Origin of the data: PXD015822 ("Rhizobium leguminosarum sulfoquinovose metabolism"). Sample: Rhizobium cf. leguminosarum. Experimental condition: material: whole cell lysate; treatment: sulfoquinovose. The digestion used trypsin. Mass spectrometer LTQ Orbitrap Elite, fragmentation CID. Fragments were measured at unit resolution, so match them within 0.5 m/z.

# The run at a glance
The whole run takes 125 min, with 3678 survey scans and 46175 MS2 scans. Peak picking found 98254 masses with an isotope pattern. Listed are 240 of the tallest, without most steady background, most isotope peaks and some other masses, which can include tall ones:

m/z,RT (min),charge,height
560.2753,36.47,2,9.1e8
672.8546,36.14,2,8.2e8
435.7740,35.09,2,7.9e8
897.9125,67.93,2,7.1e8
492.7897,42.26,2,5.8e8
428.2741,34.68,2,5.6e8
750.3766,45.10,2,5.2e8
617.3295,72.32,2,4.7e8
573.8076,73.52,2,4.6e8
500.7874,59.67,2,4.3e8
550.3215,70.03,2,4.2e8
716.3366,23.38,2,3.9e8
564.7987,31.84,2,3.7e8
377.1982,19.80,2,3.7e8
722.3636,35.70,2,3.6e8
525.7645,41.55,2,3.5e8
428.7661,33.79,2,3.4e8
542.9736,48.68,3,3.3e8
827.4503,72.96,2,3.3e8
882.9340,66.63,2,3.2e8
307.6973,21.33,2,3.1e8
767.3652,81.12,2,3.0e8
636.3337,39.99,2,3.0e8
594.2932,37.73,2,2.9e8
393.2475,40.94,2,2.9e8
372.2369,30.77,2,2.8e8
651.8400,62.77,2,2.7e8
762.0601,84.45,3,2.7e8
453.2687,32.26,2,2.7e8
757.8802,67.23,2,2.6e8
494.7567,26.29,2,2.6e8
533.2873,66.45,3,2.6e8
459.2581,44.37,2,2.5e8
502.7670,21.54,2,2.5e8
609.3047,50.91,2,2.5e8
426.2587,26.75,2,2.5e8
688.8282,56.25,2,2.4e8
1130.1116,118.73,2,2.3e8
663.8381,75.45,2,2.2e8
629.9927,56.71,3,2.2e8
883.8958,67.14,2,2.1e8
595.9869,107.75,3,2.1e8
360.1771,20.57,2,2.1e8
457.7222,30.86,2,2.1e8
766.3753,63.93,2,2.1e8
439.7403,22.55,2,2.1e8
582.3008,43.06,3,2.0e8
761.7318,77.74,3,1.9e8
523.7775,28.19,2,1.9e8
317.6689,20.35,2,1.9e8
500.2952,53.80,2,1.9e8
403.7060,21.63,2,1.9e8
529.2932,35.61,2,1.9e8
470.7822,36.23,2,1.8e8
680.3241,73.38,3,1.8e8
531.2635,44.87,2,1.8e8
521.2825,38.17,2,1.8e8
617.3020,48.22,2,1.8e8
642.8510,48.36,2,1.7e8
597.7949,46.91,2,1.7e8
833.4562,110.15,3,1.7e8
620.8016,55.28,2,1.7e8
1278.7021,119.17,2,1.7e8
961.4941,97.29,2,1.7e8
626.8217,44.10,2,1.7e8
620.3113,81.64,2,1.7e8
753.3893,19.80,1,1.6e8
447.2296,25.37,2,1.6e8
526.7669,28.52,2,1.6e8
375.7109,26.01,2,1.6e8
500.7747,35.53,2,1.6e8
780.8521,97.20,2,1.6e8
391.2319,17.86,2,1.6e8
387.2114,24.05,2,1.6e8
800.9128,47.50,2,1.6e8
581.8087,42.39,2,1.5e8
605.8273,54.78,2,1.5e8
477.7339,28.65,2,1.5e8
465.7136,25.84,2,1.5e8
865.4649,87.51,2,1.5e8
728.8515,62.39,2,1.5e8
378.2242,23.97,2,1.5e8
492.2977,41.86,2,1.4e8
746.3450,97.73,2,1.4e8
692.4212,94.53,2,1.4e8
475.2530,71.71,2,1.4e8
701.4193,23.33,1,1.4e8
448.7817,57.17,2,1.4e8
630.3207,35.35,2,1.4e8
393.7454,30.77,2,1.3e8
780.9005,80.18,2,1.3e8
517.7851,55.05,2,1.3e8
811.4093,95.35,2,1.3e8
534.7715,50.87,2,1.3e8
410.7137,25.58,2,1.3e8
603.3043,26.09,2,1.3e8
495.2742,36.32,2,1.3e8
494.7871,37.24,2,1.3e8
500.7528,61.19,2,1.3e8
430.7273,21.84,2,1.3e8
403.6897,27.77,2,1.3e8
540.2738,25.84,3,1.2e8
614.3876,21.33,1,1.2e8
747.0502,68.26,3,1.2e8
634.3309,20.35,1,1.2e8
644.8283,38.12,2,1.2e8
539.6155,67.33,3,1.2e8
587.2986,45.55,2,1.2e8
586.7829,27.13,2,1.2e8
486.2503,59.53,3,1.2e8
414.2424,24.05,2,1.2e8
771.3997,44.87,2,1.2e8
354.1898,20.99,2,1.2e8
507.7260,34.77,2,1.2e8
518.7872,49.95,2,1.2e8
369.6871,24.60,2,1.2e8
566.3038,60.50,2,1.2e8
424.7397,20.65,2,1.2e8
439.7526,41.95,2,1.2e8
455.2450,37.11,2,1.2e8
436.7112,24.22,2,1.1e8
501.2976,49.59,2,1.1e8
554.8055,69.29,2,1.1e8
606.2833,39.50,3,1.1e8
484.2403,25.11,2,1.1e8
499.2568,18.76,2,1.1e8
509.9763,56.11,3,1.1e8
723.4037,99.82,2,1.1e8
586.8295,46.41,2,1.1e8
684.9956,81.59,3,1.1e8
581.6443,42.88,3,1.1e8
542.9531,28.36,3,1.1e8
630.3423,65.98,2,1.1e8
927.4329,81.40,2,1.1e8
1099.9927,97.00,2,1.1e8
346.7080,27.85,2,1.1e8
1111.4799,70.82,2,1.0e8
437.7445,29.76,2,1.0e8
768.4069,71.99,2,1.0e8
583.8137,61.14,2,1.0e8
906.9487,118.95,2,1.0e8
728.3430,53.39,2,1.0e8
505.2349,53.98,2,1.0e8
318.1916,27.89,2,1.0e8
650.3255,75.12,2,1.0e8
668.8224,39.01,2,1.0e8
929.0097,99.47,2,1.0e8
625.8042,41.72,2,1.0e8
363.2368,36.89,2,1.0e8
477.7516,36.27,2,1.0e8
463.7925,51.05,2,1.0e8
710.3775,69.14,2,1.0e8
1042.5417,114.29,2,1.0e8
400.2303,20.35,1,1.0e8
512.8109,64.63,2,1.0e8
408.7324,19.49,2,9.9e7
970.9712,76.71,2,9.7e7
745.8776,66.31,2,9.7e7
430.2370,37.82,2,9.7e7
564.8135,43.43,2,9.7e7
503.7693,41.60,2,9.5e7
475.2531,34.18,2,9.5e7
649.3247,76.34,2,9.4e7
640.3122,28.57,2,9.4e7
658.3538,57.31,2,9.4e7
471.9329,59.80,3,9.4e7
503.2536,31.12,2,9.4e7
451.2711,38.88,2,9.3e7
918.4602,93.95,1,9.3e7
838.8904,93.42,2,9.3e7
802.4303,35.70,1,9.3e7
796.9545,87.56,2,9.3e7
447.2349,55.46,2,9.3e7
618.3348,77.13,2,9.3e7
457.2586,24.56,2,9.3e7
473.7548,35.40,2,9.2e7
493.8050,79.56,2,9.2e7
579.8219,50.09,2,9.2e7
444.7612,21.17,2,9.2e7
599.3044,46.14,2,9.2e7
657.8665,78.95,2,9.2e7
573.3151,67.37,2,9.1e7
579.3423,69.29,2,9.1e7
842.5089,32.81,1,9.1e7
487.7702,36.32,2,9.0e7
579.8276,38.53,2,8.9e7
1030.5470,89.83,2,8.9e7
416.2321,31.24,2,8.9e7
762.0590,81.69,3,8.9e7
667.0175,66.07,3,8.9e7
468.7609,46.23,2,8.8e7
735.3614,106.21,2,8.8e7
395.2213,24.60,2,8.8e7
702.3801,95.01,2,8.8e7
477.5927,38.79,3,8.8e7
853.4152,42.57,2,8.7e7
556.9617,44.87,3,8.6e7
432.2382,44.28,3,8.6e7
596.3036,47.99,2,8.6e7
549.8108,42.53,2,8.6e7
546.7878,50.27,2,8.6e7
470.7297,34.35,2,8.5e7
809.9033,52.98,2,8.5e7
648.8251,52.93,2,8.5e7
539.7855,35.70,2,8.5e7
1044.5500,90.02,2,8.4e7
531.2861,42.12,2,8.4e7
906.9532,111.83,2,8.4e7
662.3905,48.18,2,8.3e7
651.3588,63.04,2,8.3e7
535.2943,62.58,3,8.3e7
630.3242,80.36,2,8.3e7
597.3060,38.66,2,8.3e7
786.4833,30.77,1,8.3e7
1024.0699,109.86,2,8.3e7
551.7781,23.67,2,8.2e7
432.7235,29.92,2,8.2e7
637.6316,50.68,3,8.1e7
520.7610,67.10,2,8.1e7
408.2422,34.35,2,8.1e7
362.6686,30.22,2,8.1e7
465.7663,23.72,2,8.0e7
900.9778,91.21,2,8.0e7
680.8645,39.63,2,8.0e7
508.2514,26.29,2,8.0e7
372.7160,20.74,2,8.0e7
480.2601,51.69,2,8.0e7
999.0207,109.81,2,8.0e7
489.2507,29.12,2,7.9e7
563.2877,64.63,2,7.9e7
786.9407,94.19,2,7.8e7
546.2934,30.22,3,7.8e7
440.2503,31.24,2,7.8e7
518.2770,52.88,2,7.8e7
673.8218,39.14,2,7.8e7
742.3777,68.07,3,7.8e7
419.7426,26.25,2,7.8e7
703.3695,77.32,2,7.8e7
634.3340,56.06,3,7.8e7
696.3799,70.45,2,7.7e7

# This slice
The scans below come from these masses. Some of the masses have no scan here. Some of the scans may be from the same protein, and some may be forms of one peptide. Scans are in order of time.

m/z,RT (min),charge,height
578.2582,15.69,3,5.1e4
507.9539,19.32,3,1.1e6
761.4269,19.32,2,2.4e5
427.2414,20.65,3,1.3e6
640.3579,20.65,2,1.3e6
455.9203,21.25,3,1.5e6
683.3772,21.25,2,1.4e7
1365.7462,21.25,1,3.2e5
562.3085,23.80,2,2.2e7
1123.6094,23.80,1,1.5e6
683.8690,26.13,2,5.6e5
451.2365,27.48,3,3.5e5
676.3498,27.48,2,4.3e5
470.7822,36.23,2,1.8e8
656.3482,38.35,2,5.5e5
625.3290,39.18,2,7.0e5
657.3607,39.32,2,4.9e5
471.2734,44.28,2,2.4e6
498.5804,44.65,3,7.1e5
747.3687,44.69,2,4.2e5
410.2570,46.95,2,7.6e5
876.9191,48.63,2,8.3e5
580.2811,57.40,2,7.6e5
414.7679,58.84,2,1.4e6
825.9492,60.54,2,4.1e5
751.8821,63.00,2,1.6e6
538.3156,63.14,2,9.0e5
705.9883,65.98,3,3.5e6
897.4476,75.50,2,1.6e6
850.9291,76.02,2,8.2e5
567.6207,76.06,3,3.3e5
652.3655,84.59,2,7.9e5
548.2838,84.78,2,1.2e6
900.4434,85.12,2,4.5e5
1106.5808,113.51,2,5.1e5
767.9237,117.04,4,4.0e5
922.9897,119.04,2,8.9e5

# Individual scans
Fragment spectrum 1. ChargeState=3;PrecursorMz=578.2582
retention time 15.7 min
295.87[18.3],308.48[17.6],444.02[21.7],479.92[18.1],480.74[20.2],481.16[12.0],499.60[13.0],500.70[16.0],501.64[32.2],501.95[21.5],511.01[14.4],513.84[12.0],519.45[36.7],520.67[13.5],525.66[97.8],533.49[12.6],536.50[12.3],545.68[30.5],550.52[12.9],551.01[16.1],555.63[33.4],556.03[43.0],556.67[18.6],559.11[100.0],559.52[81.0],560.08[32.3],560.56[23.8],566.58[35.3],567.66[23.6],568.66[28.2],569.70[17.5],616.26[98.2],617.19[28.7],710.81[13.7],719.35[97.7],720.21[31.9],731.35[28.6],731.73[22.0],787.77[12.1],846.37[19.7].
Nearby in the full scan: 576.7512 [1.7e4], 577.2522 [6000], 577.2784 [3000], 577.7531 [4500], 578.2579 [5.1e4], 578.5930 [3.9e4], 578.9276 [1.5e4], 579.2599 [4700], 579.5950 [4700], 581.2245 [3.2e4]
Potential peptides:
  SAHPDHNQDDPTATAR [90%]
Peaks accounted for: 519.45 -> y5, 616.26 -> y6, 731.35 -> y7, 846.37 -> y8, 719.35 -> y13++, 787.77 -> y14++, 525.66 -> y14+++, 501.64 -> b9++, 559.11 -> b10++, 617.19 -> y6 M+1

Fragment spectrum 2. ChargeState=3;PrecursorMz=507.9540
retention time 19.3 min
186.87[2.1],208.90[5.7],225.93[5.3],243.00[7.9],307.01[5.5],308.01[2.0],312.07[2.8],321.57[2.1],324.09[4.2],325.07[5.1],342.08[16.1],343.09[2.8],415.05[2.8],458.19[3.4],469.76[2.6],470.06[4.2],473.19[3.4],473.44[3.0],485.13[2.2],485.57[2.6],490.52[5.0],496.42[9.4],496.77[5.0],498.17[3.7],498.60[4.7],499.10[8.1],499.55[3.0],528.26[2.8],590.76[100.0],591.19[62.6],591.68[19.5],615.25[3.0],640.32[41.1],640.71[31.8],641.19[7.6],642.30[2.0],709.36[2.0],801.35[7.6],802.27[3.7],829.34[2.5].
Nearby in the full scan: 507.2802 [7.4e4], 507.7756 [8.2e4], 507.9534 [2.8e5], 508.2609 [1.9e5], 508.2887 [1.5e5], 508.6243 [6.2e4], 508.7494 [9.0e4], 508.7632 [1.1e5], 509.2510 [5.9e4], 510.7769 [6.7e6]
Potential peptides:
  NKVPALQENPQKR [90%]
Peaks accounted for: 528.26 -> y4, 590.76 -> y10++, 640.32 -> y11++, 243.00 -> b2, 342.08 -> b3

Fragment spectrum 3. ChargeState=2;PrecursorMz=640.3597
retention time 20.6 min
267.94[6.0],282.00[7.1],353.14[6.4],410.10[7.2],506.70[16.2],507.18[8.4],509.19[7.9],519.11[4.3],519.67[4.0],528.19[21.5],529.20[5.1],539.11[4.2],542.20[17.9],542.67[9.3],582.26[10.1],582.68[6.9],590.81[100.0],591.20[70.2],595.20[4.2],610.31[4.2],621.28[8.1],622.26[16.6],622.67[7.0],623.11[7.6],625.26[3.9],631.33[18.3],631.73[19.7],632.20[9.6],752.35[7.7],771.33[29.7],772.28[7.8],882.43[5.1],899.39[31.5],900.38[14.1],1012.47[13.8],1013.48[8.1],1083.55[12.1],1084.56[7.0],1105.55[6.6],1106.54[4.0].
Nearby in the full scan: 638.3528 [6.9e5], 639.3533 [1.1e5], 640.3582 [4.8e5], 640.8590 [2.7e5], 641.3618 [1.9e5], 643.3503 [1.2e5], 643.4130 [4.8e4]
Potential peptides:
  VPALQENPQKR [99%]
Peaks accounted for: 528.19 -> y4, 771.33 -> y6, 899.39 -> y7, 1012.47 -> y8, 506.70 -> y8++, 1083.55 -> y9, 542.20 -> y9++, 590.81 -> y10++, 509.19 -> b5, 752.35 -> b7, 1105.55 -> b10, 625.26 -> y5-NH3, 882.43 -> y7-NH3, 621.28 -> b6-NH3, 353.14 -> a4, 610.31 -> a6, 631.33 -> precursor-H2O++, 529.20 -> y4 M+1, 772.28 -> y6 M+1, 900.38 -> y7 M+1, 1013.48 -> y8 M+1, 1084.56 -> y9 M+1, 1106.54 -> b10 M+1

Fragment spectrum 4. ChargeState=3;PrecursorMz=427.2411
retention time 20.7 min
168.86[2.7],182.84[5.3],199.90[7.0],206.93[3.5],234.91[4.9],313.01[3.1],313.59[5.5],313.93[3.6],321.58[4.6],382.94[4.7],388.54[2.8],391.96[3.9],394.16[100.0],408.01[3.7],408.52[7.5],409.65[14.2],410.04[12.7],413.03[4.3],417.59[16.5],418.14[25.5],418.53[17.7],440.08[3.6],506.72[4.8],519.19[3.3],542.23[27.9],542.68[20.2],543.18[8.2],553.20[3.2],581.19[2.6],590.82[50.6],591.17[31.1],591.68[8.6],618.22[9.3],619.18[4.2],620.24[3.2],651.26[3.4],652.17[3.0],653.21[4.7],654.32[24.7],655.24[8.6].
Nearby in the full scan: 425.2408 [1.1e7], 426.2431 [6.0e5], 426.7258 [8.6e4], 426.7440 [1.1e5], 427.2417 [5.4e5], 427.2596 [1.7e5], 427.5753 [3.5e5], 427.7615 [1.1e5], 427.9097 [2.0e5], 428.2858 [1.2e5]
Potential peptides:
  VPALQENPQKR [99%]
Peaks accounted for: 542.23 -> y9++, 590.82 -> y10++, 394.16 -> y10+++

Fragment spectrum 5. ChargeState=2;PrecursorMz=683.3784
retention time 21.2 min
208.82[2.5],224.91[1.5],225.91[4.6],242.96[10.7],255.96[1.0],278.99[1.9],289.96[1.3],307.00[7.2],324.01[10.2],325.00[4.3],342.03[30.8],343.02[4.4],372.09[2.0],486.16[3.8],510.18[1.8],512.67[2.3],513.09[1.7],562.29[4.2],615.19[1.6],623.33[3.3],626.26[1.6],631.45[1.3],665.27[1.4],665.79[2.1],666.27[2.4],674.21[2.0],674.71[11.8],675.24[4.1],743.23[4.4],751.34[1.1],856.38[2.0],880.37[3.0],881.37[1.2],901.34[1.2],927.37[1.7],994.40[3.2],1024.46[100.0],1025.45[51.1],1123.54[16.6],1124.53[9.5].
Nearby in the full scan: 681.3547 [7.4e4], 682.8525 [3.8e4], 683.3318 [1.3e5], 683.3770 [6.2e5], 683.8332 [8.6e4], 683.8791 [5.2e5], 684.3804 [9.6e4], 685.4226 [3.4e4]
Against scan 2, the neutral mass is about 156.10 Da lighter. Recurring here: that scan's b2 and b3. Moved by the same mass, divided by the ion's charge: that scan's y4 to 372.09 (y3 here), y10++ to 512.67 (y9++ here), y11++ to 562.29 (y10++ here).
Potential peptides:
  NKVPALQENPQK [99%]
Peaks accounted for: 372.09 -> y3, 486.16 -> y4, 615.19 -> y5, 743.23 -> y6, 1024.46 -> y9, 512.67 -> y9++, 1123.54 -> y10, 562.29 -> y10++, 242.96 -> b2, 342.03 -> b3, 510.18 -> b5, 623.33 -> b6, 751.34 -> b7, 880.37 -> b8, 994.40 -> b9, 225.91 -> b2-NH3, 324.01 -> b3-H2O, 674.21 -> precursor-H2O++, 881.37 -> b8 M+1, 1025.45 -> y9 M+1, 1124.53 -> y10 M+1

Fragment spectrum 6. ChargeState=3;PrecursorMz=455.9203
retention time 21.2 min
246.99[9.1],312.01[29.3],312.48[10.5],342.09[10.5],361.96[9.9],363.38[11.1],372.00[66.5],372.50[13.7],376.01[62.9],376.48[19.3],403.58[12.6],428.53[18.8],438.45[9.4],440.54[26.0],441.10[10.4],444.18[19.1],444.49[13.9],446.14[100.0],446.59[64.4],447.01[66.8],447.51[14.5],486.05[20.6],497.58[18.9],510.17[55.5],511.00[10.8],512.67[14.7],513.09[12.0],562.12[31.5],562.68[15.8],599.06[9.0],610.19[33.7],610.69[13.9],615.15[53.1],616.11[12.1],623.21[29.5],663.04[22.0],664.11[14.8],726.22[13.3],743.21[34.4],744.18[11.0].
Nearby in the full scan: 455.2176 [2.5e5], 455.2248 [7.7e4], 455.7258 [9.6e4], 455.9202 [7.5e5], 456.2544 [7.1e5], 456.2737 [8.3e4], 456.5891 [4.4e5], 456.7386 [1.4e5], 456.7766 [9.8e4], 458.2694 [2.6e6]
Same neutral mass as scan 5, at another charge and at about the same time. Recurring here: scan 5's b3, b5, b6, y4, y5, y6, y9++ and y10++.
Potential peptides:
  NKVPALQENPQK [99%]
Peaks accounted for: 486.05 -> y4, 615.15 -> y5, 743.21 -> y6, 372.50 -> y6++, 428.53 -> y7++, 512.67 -> y9++, 562.12 -> y10++, 342.09 -> b3, 510.17 -> b5, 623.21 -> b6, 312.01 -> b6++, 376.01 -> b7++, 440.54 -> b8++, 497.58 -> b9++, 610.19 -> b11++, 726.22 -> y6-NH3, 511.00 -> b5 M+1, 616.11 -> y5 M+1, 744.18 -> y6 M+1

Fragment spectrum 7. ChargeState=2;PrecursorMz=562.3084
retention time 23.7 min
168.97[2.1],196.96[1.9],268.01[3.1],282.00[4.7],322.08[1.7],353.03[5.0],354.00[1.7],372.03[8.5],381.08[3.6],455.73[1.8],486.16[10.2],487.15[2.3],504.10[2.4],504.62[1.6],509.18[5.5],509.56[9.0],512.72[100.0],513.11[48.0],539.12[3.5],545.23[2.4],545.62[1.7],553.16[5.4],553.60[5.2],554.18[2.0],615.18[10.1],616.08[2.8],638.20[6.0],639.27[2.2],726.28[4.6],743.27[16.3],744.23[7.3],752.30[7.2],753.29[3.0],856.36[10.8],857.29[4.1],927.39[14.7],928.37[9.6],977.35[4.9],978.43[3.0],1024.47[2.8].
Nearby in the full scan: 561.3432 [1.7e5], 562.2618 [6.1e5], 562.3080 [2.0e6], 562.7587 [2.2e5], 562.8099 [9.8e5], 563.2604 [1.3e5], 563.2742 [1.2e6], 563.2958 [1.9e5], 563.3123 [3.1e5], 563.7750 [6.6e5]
Relative to scan 3, the neutral mass is about 156.10 Da lighter. Recurring here: scan 3's b5 and b7. Moved by the same mass: that scan's y4 to 372.03 (y3 here), y6 to 615.18 (y5 here), y7 to 743.27 (y6 here), y8 to 856.36 (y7 here), y9 to 927.39 (y8 here).
Potential peptides:
  VPALQENPQK [99%]
Peaks accounted for: 372.03 -> y3, 486.16 -> y4, 615.18 -> y5, 743.27 -> y6, 856.36 -> y7, 927.39 -> y8, 1024.47 -> y9, 512.72 -> y9++, 196.96 -> b2, 268.01 -> b3, 381.08 -> b4, 509.18 -> b5, 638.20 -> b6, 752.30 -> b7, 977.35 -> b9, 726.28 -> y6-NH3, 168.97 -> a2, 553.16 -> precursor-H2O++, 487.15 -> y4 M+1, 616.08 -> y5 M+1, 639.27 -> b6 M+1, 744.23 -> y6 M+1, 753.29 -> b7 M+1, 857.29 -> y7 M+1, 928.37 -> y8 M+1, 978.43 -> b9 M+1

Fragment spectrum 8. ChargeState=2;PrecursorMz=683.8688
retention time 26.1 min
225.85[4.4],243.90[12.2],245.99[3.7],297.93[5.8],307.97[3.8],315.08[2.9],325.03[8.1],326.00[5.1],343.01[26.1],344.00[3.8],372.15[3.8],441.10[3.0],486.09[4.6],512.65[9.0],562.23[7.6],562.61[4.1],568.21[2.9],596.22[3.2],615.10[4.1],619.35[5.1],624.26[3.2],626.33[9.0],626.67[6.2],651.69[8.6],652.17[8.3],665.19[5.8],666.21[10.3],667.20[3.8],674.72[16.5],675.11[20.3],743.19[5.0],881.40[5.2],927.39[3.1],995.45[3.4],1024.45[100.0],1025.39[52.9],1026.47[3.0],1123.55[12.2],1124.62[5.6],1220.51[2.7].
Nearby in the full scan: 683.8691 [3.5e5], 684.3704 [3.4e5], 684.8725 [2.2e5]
Against scan 5, this peptide measures about 0.98 Da heavier. Recurring here: that scan's y3, y4, y5, y6, y9, y9++, y10 and y10++.
Potential peptides:
  N[Deamidated]KVPALQENPQK [98%]
Peaks accounted for: 372.15 -> y3, 486.09 -> y4, 615.10 -> y5, 743.19 -> y6, 927.39 -> y8, 1024.45 -> y9, 512.65 -> y9++, 1123.55 -> y10, 562.23 -> y10++, 626.33 -> y11++, 243.90 -> b2, 343.01 -> b3, 624.26 -> b6, 881.40 -> b8, 995.45 -> b9, 1220.51 -> b11, 225.85 -> b2-H2O, 325.03 -> b3-H2O, 315.08 -> a3, 596.22 -> a6, 674.72 -> precursor-H2O++, 1025.39 -> y9 M+1, 1124.62 -> y10 M+1

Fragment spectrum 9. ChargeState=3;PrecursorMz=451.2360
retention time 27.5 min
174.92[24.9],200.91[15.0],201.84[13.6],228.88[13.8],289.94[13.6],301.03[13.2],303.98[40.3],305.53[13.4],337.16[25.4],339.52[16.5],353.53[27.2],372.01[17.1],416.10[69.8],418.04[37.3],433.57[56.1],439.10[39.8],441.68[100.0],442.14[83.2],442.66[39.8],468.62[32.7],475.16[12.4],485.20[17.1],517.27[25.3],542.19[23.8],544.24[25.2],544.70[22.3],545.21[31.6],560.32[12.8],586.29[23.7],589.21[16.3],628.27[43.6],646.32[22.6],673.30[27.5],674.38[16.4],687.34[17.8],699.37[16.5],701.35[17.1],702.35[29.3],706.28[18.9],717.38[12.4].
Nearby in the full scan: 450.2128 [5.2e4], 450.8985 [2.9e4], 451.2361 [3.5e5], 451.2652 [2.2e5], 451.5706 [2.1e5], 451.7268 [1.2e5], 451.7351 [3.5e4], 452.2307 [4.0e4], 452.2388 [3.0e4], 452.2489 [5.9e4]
Potential peptides:
  LHGDSPVETGALR [90%]
Peaks accounted for: 174.92 -> y1, 416.10 -> y4, 517.27 -> y5, 646.32 -> y6, 303.98 -> b6++, 706.28 -> b7, 353.53 -> b7++, 418.04 -> b8++, 468.62 -> b9++, 589.21 -> b12++ or b6-H2O

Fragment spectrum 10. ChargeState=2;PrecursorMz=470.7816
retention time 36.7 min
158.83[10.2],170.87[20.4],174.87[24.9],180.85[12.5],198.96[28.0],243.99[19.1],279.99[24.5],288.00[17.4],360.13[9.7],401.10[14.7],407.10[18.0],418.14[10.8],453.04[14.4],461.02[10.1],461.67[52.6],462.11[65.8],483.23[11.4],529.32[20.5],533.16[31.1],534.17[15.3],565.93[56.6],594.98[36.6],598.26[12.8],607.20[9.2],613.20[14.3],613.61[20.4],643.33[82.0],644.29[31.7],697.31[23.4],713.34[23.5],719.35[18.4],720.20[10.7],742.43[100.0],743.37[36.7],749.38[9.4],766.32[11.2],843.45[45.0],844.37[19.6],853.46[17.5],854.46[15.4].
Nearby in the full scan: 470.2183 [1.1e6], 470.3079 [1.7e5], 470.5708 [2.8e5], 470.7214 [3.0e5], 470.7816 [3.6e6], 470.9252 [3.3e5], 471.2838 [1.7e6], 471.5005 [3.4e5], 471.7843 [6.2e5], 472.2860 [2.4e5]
Potential peptides:
  PTVNQLIR [99%]
Peaks accounted for: 288.00 -> y2, 401.10 -> y3, 529.32 -> y4, 643.33 -> y5, 742.43 -> y6, 843.45 -> y7, 198.96 -> b2, 766.32 -> b7, 749.38 -> b7-NH3, 462.11 -> precursor-H2O++, 644.29 -> y5 M+1, 743.37 -> y6 M+1, 844.37 -> y7 M+1

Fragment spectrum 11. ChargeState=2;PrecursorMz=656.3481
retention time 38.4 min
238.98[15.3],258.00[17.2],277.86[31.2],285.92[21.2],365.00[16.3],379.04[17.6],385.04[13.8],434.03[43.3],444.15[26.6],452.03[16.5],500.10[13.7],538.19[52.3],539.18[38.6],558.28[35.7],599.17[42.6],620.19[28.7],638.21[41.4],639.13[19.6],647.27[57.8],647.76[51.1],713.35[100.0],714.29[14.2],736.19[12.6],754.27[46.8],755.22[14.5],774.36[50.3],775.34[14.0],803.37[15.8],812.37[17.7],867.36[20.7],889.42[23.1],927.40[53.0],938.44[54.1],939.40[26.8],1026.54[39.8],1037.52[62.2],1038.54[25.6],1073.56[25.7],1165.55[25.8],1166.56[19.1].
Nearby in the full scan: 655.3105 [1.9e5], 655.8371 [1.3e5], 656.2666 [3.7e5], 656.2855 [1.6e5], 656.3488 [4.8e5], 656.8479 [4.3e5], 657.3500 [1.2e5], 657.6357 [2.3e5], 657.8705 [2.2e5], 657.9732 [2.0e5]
Potential peptides:
  DAVVDVPQAAAQK [99%]
Peaks accounted for: 713.35 -> y7, 812.37 -> y8, 927.40 -> y9, 1026.54 -> y10, 385.04 -> b4, 500.10 -> b5, 599.17 -> b6, 1037.52 -> b11, 1165.55 -> b12, 258.00 -> a3 or y2-NH3, 647.27 -> precursor-H2O++, 714.29 -> y7 M+1, 1038.54 -> b11 M+1, 1166.56 -> b12 M+1

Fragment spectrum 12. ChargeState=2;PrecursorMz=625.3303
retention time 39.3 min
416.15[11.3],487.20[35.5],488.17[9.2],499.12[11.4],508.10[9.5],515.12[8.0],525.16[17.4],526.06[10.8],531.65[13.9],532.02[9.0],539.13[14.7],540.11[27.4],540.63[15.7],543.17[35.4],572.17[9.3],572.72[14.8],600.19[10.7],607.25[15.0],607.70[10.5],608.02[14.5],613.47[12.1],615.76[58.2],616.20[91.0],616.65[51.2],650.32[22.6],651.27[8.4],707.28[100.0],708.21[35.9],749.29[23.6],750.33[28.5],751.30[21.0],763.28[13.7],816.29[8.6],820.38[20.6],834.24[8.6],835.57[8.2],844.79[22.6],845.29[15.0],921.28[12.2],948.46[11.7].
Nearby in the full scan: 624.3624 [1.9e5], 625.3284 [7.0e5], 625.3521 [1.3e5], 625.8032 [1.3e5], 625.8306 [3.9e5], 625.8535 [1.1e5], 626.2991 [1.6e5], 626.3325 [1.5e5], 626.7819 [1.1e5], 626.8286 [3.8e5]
Potential peptides:
  ATEQLGYAQLR [99%]
Peaks accounted for: 416.15 -> y3, 487.20 -> y4, 650.32 -> y5, 707.28 -> y6, 820.38 -> y7, 948.46 -> y8, 543.17 -> b5, 600.19 -> b6, 763.28 -> b7, 834.24 -> b8, 525.16 -> b5-H2O, 816.29 -> b8-H2O, 616.20 -> precursor-H2O++, 488.17 -> y4 M+1, 651.27 -> y5 M+1, 708.21 -> y6 M+1

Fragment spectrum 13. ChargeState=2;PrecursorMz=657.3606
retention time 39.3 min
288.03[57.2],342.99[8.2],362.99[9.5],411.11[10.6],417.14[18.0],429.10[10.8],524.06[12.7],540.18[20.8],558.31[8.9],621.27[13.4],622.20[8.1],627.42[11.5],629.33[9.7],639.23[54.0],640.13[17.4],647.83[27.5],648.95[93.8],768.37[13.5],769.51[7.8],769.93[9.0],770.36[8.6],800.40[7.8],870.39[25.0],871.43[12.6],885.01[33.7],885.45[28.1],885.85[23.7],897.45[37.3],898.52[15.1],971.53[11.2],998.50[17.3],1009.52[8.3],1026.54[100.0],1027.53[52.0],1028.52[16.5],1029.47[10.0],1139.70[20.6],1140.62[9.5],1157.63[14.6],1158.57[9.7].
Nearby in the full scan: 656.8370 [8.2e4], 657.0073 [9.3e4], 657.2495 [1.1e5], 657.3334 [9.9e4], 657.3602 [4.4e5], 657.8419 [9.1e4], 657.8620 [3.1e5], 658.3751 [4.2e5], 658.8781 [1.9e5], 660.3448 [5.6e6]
Potential peptides:
  RGEQIALEELR [99%]
Peaks accounted for: 288.03 -> y2, 417.14 -> y3, 971.53 -> y8, 1157.63 -> y10, 768.37 -> b7, 897.45 -> b8, 1026.54 -> b9, 1009.52 -> b9-NH3, 998.50 -> a9, 769.51 -> b7 M+1, 898.52 -> b8 M+1, 1027.53 -> b9 M+1, 1158.57 -> y10 M+1

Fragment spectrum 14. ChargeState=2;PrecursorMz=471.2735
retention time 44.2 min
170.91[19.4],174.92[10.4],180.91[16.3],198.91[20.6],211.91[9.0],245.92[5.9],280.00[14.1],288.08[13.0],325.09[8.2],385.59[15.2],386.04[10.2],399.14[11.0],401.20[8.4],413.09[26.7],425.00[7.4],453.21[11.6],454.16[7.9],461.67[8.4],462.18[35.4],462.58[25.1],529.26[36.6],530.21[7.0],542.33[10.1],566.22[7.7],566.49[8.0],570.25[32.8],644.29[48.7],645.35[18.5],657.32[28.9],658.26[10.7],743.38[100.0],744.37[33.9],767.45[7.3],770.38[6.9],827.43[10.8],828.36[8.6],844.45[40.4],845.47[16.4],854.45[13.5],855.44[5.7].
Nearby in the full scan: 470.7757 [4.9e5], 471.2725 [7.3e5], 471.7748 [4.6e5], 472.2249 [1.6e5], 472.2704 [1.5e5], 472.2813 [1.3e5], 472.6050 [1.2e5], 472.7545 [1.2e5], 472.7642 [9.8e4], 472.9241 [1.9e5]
Against scan 10, the neutral mass is about 0.98 Da heavier. Shared peaks include that scan's b2, y2, y3 and y4.
Potential peptides:
  PTVN[Deamidated]QLIR [98%]
Peaks accounted for: 174.92 -> y1, 288.08 -> y2, 401.20 -> y3, 529.26 -> y4, 644.29 -> y5, 743.38 -> y6, 844.45 -> y7, 198.91 -> b2, 413.09 -> b4, 767.45 -> b7, 280.00 -> b3-H2O, 170.91 -> a2, 462.18 -> precursor-H2O++, 530.21 -> y4 M+1, 645.35 -> y5 M+1, 744.37 -> y6 M+1, 845.47 -> y7 M+1

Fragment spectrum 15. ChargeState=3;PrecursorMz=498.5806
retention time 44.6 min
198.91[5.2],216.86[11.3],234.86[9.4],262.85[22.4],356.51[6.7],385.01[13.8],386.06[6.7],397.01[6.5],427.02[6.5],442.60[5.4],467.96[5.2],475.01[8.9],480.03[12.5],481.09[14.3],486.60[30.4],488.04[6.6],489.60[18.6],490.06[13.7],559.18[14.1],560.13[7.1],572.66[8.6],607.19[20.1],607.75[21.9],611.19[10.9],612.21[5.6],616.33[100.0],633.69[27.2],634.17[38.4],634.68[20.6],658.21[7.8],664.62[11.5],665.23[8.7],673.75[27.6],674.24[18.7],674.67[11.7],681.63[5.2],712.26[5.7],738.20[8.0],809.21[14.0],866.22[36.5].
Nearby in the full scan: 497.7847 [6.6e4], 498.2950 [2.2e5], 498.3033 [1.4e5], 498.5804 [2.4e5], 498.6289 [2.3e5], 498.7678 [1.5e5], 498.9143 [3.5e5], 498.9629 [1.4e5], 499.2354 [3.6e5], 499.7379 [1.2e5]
Potential peptides:
  FDSMETATIIHTK [99%]
Peaks accounted for: 385.01 -> y3, 611.19 -> y5, 712.26 -> y6, 572.66 -> y10++, 616.33 -> y11++, 673.75 -> y12++, 262.85 -> b2, 607.19 -> y11-H2O++, 489.60 -> b9-H2O++, 234.86 -> a2, 481.09 -> b4 or y4-NH3, 612.21 -> y5 M+1

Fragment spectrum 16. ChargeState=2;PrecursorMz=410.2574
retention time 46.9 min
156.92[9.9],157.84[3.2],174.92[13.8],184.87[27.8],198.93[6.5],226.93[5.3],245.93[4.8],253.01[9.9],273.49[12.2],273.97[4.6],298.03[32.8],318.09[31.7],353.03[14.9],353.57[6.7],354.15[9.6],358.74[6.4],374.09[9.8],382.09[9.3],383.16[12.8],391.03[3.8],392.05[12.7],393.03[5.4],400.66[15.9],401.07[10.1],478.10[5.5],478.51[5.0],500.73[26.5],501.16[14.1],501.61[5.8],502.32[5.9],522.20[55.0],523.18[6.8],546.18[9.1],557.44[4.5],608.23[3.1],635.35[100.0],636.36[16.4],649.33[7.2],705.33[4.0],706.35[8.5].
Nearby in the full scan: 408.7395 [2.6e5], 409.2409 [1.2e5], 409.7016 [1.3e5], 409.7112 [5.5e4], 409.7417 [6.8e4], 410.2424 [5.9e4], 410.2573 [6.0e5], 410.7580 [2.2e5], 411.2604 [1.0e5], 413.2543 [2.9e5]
Potential peptides:
  LAILYAR [95%]
Peaks accounted for: 174.92 -> y1, 245.93 -> y2, 522.20 -> y4, 635.35 -> y5, 318.09 -> y5++, 706.35 -> y6, 353.57 -> y6++, 184.87 -> b2, 298.03 -> b3, 391.03 -> y3-H2O, 392.05 -> y3-NH3, 383.16 -> a4, 156.92 -> a2 or y1-H2O, 401.07 -> precursor-H2O++, 523.18 -> y4 M+1, 636.36 -> y5 M+1

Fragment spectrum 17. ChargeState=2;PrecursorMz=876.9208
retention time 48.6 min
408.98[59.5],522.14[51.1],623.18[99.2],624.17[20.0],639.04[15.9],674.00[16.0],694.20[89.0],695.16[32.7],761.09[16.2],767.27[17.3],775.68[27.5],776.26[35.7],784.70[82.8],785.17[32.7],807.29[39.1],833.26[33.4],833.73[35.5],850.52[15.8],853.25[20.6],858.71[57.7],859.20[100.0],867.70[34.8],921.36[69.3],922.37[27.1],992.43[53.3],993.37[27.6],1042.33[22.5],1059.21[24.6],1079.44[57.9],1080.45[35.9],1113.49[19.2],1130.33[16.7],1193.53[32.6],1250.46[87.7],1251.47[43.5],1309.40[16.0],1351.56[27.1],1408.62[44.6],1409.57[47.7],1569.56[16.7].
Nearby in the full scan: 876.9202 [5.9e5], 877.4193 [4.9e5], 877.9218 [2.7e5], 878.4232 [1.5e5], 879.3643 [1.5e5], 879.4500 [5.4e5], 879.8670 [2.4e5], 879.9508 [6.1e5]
Potential peptides:
  SPC[Carbamidomethyl]GTGNSANLATLYAR [99%]
Peaks accounted for: 408.98 -> y3, 522.14 -> y4, 623.18 -> y5, 694.20 -> y6, 807.29 -> y7, 921.36 -> y8, 992.43 -> y9, 1079.44 -> y10, 1193.53 -> y11, 1250.46 -> y12, 1351.56 -> y13, 1408.62 -> y14, 784.70 -> y15++, 833.73 -> y16++, 674.00 -> b7, 761.09 -> b8, 1059.21 -> b11, 1130.33 -> b12, 775.68 -> y15-H2O++, 1042.33 -> b11-NH3, 867.70 -> precursor-H2O++, 624.17 -> y5 M+1, 695.16 -> y6 M+1, 922.37 -> y8 M+1, 993.37 -> y9 M+1, 1080.45 -> y10 M+1, 1251.47 -> y12 M+1, 1409.57 -> y14 M+1

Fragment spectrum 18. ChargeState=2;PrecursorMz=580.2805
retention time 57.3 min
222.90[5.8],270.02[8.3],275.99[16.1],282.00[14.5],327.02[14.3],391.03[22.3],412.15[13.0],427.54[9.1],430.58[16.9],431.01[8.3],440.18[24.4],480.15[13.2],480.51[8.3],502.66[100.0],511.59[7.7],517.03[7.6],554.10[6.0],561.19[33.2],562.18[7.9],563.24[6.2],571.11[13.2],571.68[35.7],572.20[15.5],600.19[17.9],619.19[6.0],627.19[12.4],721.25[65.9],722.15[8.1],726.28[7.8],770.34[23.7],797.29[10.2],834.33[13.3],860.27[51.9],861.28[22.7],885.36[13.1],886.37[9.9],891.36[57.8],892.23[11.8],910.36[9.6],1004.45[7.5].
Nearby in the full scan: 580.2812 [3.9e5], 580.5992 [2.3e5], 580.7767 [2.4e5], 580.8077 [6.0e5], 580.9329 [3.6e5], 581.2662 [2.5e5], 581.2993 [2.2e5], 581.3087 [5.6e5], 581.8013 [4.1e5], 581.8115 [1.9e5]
Potential peptides: no peptide assigned

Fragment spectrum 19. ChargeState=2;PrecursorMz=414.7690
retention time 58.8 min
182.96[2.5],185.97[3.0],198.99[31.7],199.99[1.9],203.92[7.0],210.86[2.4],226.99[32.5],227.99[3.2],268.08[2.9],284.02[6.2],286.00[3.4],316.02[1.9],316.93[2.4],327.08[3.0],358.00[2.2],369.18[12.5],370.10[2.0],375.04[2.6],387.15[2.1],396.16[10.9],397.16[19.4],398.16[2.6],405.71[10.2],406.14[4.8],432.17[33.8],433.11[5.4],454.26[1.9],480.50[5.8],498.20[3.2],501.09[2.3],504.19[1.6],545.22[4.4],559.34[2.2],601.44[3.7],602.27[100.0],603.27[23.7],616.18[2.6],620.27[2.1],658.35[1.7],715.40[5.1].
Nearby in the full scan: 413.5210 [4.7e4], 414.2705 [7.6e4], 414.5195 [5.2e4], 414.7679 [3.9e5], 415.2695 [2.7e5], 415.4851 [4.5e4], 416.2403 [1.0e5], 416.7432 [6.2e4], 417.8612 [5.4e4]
Potential peptides:
  LLGIGSLR [99%]
Peaks accounted for: 375.04 -> y3, 432.17 -> y4, 545.22 -> y5, 602.27 -> y6, 715.40 -> y7, 226.99 -> b2, 284.02 -> b3, 397.16 -> b4, 454.26 -> b5, 198.99 -> a2, 369.18 -> a4, 405.71 -> precursor-H2O++, 398.16 -> b4 M+1, 433.11 -> y4 M+1, 603.27 -> y6 M+1

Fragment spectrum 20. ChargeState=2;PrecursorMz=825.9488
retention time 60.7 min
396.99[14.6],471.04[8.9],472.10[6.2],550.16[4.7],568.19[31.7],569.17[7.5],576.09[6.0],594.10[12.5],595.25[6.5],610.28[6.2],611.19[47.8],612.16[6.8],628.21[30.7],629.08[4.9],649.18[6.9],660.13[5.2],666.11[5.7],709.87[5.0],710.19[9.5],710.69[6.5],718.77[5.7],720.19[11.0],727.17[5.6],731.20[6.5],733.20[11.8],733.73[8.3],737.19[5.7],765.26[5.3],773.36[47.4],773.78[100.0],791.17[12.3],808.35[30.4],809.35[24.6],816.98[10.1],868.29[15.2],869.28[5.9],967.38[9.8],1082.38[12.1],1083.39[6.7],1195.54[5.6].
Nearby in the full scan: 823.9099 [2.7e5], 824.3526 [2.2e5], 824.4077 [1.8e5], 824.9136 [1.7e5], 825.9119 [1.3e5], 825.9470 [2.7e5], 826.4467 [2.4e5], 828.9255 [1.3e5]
Potential peptides:
  TIQLLDVHAEGEIGR [90%]
Peaks accounted for: 660.13 -> y6, 731.20 -> y7, 868.29 -> y8, 967.38 -> y9, 1082.38 -> y10, 1195.54 -> y11, 718.77 -> y13++, 765.26 -> b7-H2O, 816.98 -> precursor-H2O++, 869.28 -> y8 M+1, 1083.39 -> y10 M+1

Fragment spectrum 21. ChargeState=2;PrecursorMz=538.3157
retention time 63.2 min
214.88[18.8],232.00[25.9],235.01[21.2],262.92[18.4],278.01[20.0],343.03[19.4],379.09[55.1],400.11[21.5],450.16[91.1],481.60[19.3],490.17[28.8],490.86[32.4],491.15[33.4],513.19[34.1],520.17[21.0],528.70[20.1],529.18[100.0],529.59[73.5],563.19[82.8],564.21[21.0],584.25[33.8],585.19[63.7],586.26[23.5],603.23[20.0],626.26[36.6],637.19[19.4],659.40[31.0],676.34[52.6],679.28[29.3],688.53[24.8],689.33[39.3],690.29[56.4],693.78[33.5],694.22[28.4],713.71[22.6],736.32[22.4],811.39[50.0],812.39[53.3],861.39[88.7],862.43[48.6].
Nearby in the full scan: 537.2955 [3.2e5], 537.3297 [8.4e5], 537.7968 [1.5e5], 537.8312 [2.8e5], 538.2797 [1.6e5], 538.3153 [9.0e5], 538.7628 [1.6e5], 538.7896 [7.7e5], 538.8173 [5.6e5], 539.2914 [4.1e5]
Potential peptides:
  LASQLLAFGR [99%]
Peaks accounted for: 232.00 -> y2, 379.09 -> y3, 450.16 -> y4, 563.19 -> y5, 676.34 -> y6, 481.60 -> y9++, 400.11 -> b4, 513.19 -> b5, 626.26 -> b6, 679.28 -> b7-H2O, 529.18 -> precursor-H2O++, 564.21 -> y5 M+1

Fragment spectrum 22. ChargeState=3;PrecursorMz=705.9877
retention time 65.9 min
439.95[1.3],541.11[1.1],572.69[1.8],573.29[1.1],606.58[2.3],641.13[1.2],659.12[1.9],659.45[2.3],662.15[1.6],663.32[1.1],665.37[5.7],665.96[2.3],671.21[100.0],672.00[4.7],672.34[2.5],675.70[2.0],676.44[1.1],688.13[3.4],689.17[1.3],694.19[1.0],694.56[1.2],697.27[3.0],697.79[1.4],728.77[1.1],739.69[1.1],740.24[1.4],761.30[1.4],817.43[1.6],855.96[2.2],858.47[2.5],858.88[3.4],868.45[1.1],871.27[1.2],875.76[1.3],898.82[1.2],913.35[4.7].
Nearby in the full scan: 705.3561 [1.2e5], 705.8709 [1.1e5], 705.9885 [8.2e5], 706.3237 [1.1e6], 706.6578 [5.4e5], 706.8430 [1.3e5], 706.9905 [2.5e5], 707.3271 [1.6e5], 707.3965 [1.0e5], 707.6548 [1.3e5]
Potential peptides: no reliable match

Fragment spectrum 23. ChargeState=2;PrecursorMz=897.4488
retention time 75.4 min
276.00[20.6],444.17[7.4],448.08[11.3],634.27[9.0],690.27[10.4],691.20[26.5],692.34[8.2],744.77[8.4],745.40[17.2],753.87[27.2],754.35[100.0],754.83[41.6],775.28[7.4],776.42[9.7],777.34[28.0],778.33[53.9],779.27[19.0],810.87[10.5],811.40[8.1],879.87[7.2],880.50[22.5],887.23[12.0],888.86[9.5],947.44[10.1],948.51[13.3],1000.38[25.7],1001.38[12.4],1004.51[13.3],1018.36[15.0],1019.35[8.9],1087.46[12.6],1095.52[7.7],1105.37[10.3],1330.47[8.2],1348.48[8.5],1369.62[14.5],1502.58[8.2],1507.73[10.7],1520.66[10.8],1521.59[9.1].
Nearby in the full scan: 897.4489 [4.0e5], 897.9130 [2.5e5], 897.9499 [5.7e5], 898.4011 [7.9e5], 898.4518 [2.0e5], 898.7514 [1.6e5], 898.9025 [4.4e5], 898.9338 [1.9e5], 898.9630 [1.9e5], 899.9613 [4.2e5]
Potential peptides:
  SSIPEDAFTAETLGTVR [85%]
Peaks accounted for: 775.28 -> y7, 947.44 -> y9, 754.35 -> y14++, 948.51 -> b9, 1520.66 -> b15, 1502.58 -> b15-H2O, 1521.59 -> b15 M+1

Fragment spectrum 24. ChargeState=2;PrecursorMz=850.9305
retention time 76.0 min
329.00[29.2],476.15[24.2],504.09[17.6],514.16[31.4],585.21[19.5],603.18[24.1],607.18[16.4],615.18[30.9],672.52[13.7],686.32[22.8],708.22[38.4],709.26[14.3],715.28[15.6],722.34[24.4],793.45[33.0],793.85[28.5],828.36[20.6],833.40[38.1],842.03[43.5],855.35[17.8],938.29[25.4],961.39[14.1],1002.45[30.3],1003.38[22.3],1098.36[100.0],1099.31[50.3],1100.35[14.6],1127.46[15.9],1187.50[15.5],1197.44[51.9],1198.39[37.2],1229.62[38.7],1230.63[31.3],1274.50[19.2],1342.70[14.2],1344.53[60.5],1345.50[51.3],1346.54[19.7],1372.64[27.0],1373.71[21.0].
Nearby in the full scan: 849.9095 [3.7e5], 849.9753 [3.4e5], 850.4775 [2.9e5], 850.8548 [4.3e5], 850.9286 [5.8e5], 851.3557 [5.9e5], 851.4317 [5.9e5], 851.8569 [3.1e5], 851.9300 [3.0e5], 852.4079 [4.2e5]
Potential peptides:
  DGSVIGGLFFGHGQPGR [90%]
Peaks accounted for: 329.00 -> y3, 514.16 -> y5, 708.22 -> y7, 855.35 -> y8, 1002.45 -> y9, 1229.62 -> y12, 615.18 -> y12++, 1342.70 -> y13, 793.45 -> y16++, 1187.50 -> b12, 1372.64 -> b14, 828.36 -> b9-H2O, 842.03 -> precursor-H2O++, 709.26 -> y7 M+1, 1003.38 -> y9 M+1, 1230.63 -> y12 M+1, 1373.71 -> b14 M+1

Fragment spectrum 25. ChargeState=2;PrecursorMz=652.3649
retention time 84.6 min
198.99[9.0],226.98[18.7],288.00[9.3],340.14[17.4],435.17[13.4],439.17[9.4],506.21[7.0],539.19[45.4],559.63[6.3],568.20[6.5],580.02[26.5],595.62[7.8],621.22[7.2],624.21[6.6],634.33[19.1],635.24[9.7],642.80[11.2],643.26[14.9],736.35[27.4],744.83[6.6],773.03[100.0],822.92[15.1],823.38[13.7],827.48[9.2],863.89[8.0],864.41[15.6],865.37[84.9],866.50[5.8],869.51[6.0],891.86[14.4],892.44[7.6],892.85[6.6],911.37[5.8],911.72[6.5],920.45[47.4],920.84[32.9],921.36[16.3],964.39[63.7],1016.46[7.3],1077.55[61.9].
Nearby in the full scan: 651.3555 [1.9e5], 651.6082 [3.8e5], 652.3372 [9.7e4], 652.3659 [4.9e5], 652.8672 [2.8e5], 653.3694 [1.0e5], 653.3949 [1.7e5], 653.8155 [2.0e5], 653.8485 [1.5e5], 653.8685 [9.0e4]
Potential peptides:
  LLLVEDDAFIR [99%]
Peaks accounted for: 288.00 -> y2, 435.17 -> y3, 506.21 -> y4, 621.22 -> y5, 736.35 -> y6, 865.37 -> y7, 964.39 -> y8, 1077.55 -> y9, 539.19 -> y9++, 595.62 -> y10++, 226.98 -> b2, 340.14 -> b3, 439.17 -> b4, 568.20 -> b5, 869.51 -> b8, 1016.46 -> b9, 198.99 -> a2, 643.26 -> precursor-H2O++, 866.50 -> y7 M+1

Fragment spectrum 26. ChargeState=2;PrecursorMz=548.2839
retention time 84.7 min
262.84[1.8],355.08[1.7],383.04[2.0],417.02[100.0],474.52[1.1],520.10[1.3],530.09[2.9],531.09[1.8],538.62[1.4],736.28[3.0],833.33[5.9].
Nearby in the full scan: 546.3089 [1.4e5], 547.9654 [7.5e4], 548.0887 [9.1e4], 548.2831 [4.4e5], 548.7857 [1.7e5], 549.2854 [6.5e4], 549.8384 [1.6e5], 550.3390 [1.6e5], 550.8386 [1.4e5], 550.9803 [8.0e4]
Potential peptides:
  FDPPLFFGR [90%]
Peaks accounted for: 736.28 -> y6, 833.33 -> y7, 417.02 -> y7++

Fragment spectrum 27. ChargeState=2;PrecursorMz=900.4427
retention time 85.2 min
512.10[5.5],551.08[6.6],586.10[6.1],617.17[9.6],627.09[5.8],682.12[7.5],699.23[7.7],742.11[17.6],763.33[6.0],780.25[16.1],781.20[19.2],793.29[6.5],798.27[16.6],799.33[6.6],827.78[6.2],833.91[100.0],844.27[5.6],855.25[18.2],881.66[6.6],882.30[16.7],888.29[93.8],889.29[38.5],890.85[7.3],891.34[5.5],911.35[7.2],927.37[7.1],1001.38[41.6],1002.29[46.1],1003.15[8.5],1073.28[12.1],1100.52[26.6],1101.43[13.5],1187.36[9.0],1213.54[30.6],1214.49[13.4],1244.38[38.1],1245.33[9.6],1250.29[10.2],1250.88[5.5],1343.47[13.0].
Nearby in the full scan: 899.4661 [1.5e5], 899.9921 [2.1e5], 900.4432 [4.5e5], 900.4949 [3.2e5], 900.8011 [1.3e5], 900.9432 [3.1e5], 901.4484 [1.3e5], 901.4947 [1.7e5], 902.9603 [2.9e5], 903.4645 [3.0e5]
Potential peptides:
  LTIEVGNAFLDDSYSR [99%]
Peaks accounted for: 512.10 -> y4, 627.09 -> y5, 742.11 -> y6, 855.25 -> y7, 1002.29 -> y8, 1073.28 -> y9, 1187.36 -> y10, 1244.38 -> y11, 1343.47 -> y12, 793.29 -> y14++, 844.27 -> y15++, 798.27 -> b8, 780.25 -> b8-H2O, 781.20 -> b8-NH3, 927.37 -> b9-H2O, 699.23 -> a7, 891.34 -> precursor-H2O++, 799.33 -> b8 M+1, 1003.15 -> y8 M+1, 1245.33 -> y11 M+1

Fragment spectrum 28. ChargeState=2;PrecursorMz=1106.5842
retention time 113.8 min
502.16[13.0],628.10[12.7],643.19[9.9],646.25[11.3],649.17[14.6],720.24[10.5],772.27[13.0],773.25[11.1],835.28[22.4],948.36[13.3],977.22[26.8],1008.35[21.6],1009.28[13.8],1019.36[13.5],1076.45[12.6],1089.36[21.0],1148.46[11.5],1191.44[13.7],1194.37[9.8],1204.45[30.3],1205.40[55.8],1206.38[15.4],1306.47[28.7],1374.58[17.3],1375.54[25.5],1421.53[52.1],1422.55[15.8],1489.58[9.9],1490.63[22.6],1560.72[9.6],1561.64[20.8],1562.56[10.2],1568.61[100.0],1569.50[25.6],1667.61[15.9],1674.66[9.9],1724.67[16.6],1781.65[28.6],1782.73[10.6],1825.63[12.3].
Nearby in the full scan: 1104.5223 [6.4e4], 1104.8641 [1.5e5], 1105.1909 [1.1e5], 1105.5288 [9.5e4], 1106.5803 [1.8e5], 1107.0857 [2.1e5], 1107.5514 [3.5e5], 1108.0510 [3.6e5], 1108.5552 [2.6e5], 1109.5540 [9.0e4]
Potential peptides:
  AGDPVVLADGIGEFVEANIVAR [90%]
Peaks accounted for: 643.19 -> y6, 772.27 -> y7, 1204.45 -> y11, 1374.58 -> y13, 1489.58 -> y14, 1560.72 -> y15, 1008.35 -> b11, 1194.37 -> b13, 1009.28 -> b11 M+1

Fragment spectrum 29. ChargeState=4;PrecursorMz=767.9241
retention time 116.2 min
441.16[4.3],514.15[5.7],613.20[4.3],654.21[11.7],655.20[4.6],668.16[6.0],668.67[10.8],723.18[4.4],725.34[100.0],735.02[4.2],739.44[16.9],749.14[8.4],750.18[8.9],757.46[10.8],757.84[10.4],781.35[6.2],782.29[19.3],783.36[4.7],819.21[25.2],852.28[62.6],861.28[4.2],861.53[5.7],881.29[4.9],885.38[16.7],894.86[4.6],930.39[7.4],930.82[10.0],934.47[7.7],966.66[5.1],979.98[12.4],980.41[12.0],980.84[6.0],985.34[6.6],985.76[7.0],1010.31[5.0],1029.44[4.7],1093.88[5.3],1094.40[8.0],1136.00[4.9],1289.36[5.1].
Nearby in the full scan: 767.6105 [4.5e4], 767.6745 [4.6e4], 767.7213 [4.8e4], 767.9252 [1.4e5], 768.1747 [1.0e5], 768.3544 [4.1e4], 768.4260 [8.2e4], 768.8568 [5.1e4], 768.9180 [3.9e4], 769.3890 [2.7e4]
Potential peptides: not identified

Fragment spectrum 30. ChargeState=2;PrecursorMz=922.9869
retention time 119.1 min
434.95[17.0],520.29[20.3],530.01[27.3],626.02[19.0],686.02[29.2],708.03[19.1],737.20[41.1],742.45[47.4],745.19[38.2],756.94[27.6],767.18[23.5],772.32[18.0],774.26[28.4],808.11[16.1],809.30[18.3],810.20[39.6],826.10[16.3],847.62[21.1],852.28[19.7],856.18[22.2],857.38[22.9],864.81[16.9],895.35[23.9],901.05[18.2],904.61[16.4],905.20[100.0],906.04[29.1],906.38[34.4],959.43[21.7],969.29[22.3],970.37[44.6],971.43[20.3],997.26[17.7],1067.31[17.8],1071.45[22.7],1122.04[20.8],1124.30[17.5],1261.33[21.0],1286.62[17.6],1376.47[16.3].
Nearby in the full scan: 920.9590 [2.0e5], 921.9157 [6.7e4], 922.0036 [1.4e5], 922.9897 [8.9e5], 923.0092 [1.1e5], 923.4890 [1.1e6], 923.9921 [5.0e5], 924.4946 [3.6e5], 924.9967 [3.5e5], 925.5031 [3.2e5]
Potential peptides:
  TTVVEMLTDLGYYVLK [55%]
Peaks accounted for: 742.45 -> y6, 970.37 -> y8, 1071.45 -> y9, 772.32 -> y13++, 774.26 -> b7, 857.38 -> b8-H2O, 971.43 -> y8 M+1

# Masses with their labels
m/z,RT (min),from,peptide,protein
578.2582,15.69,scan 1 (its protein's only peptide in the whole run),SAHPDHNQDDPTATAR,DnaJ C-terminal domain-containing protein (A0ACD5F6P1) (rests on one peptide)
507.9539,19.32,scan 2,NKVPALQENPQKR,rpsL
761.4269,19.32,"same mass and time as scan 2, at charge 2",NKVPALQENPQKR,rpsL
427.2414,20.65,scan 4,VPALQENPQKR,rpsL
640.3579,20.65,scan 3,VPALQENPQKR,rpsL
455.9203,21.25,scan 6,NKVPALQENPQK,rpsL
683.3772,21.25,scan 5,NKVPALQENPQK,rpsL
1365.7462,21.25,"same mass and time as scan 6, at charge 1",NKVPALQENPQK,rpsL
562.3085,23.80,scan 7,VPALQENPQK,rpsL
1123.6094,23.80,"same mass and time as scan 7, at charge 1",VPALQENPQK,rpsL
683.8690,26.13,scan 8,N[Deamidated]KVPALQENPQK,rpsL
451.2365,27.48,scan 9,LHGDSPVETGALR,Carbamoyl-phosphate synthase small subunit (A0A154INJ4)
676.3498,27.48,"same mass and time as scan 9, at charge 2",LHGDSPVETGALR,Carbamoyl-phosphate synthase small subunit (A0A154INJ4)
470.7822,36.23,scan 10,PTVNQLIR,rpsL
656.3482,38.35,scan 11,DAVVDVPQAAAQK,Efflux transporter periplasmic adaptor subunit (A0A179BMS1)
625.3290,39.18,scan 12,ATEQLGYAQLR,Efflux transporter periplasmic adaptor subunit (A0A179BMS1)
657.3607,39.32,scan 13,RGEQIALEELR,histidine kinase (A0A7Y2R8Q3)
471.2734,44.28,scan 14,PTVN[Deamidated]QLIR,rpsL
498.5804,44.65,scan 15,FDSMETATIIHTK,Carbamoyl-phosphate synthase small subunit (A0A154INJ4)
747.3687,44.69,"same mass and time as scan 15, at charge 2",FDSMETATIIHTK,Carbamoyl-phosphate synthase small subunit (A0A154INJ4)
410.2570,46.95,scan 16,LAILYAR,Carbamoyl-phosphate synthase small subunit (A0A154INJ4)
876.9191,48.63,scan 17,SPC[Carbamidomethyl]GTGNSANLATLYAR,Proline racemase (A0A179BZZ3)
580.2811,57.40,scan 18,not assigned,-
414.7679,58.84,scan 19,LLGIGSLR,Signal protein PDZ (A0A179BYL0)
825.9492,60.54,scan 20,TIQLLDVHAEGEIGR,Proline racemase (A0A179BZZ3)
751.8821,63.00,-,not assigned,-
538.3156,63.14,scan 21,LASQLLAFGR,histidine kinase (A0A7Y2R8Q3)
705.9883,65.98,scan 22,not assigned,-
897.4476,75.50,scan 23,SSIPEDAFTAETLGTVR,Signal protein PDZ (A0A179BYL0)
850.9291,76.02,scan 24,DGSVIGGLFFGHGQPGR,histidine kinase (A0A7Y2R8Q3)
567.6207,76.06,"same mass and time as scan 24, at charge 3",DGSVIGGLFFGHGQPGR,histidine kinase (A0A7Y2R8Q3)
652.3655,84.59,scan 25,LLLVEDDAFIR,histidine kinase (A0A7Y2R8Q3)
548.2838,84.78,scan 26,FDPPLFFGR,Carbamoyl-phosphate synthase small subunit (A0A154INJ4)
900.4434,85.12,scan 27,LTIEVGNAFLDDSYSR,histidine kinase (A0A7Y2R8Q3)
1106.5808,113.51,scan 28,AGDPVVLADGIGEFVEANIVAR,Signal protein PDZ (A0A179BYL0)
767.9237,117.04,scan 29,not assigned,-
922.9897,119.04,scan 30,TTVVEMLTDLGYYVLK (uncertain),"histidine kinase (A0A7Y2R8Q3), if the peptide is right"

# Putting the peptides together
- Scans 2, 3, 4, 5, 6, 7, 8, 10 and 14: 5 peptides of Small ribosomal subunit protein uS12 (rpsL, B5ZYT0, Rhizobium leguminosarum). These scans cover residues 2-9 and 19-31 of its 123 residues.
- Scans 9, 15, 16 and 26: 4 peptides of Carbamoyl-phosphate synthase small subunit (A4A59_11465, A0A154INJ4, Rhizobium leguminosarum). These scans cover residues 97-109, 129-141, 312-320 and 363-369 of its 397 residues.
- Scans 11 and 12: 2 peptides of Efflux transporter periplasmic adaptor subunit (A4U53_04015, A0A179BMS1, Rhizobium leguminosarum). These scans cover residues 160-170 and 204-216 of its 361 residues.
- Scans 13, 21, 24, 25 and 27: 5 peptides of histidine kinase (HLI17_24015, A0A7Y2R8Q3, Rhizobium laguerreae). These scans cover residues 161-171, 301-317, 446-455, 526-541 and 789-799 of its 905 residues. Scan 30 may belong here too.
- Scans 17 and 20: 2 peptides of Proline racemase (A4U53_11380, A0A179BZZ3, Rhizobium leguminosarum). These scans cover residues 6-20 and 253-269 of its 345 residues.
- Scans 19, 23 and 28: 3 peptides of Signal protein PDZ (A4U53_13070, A0A179BYL0, Rhizobium leguminosarum). These scans cover residues 15-31, 104-125 and 161-168 of its 301 residues.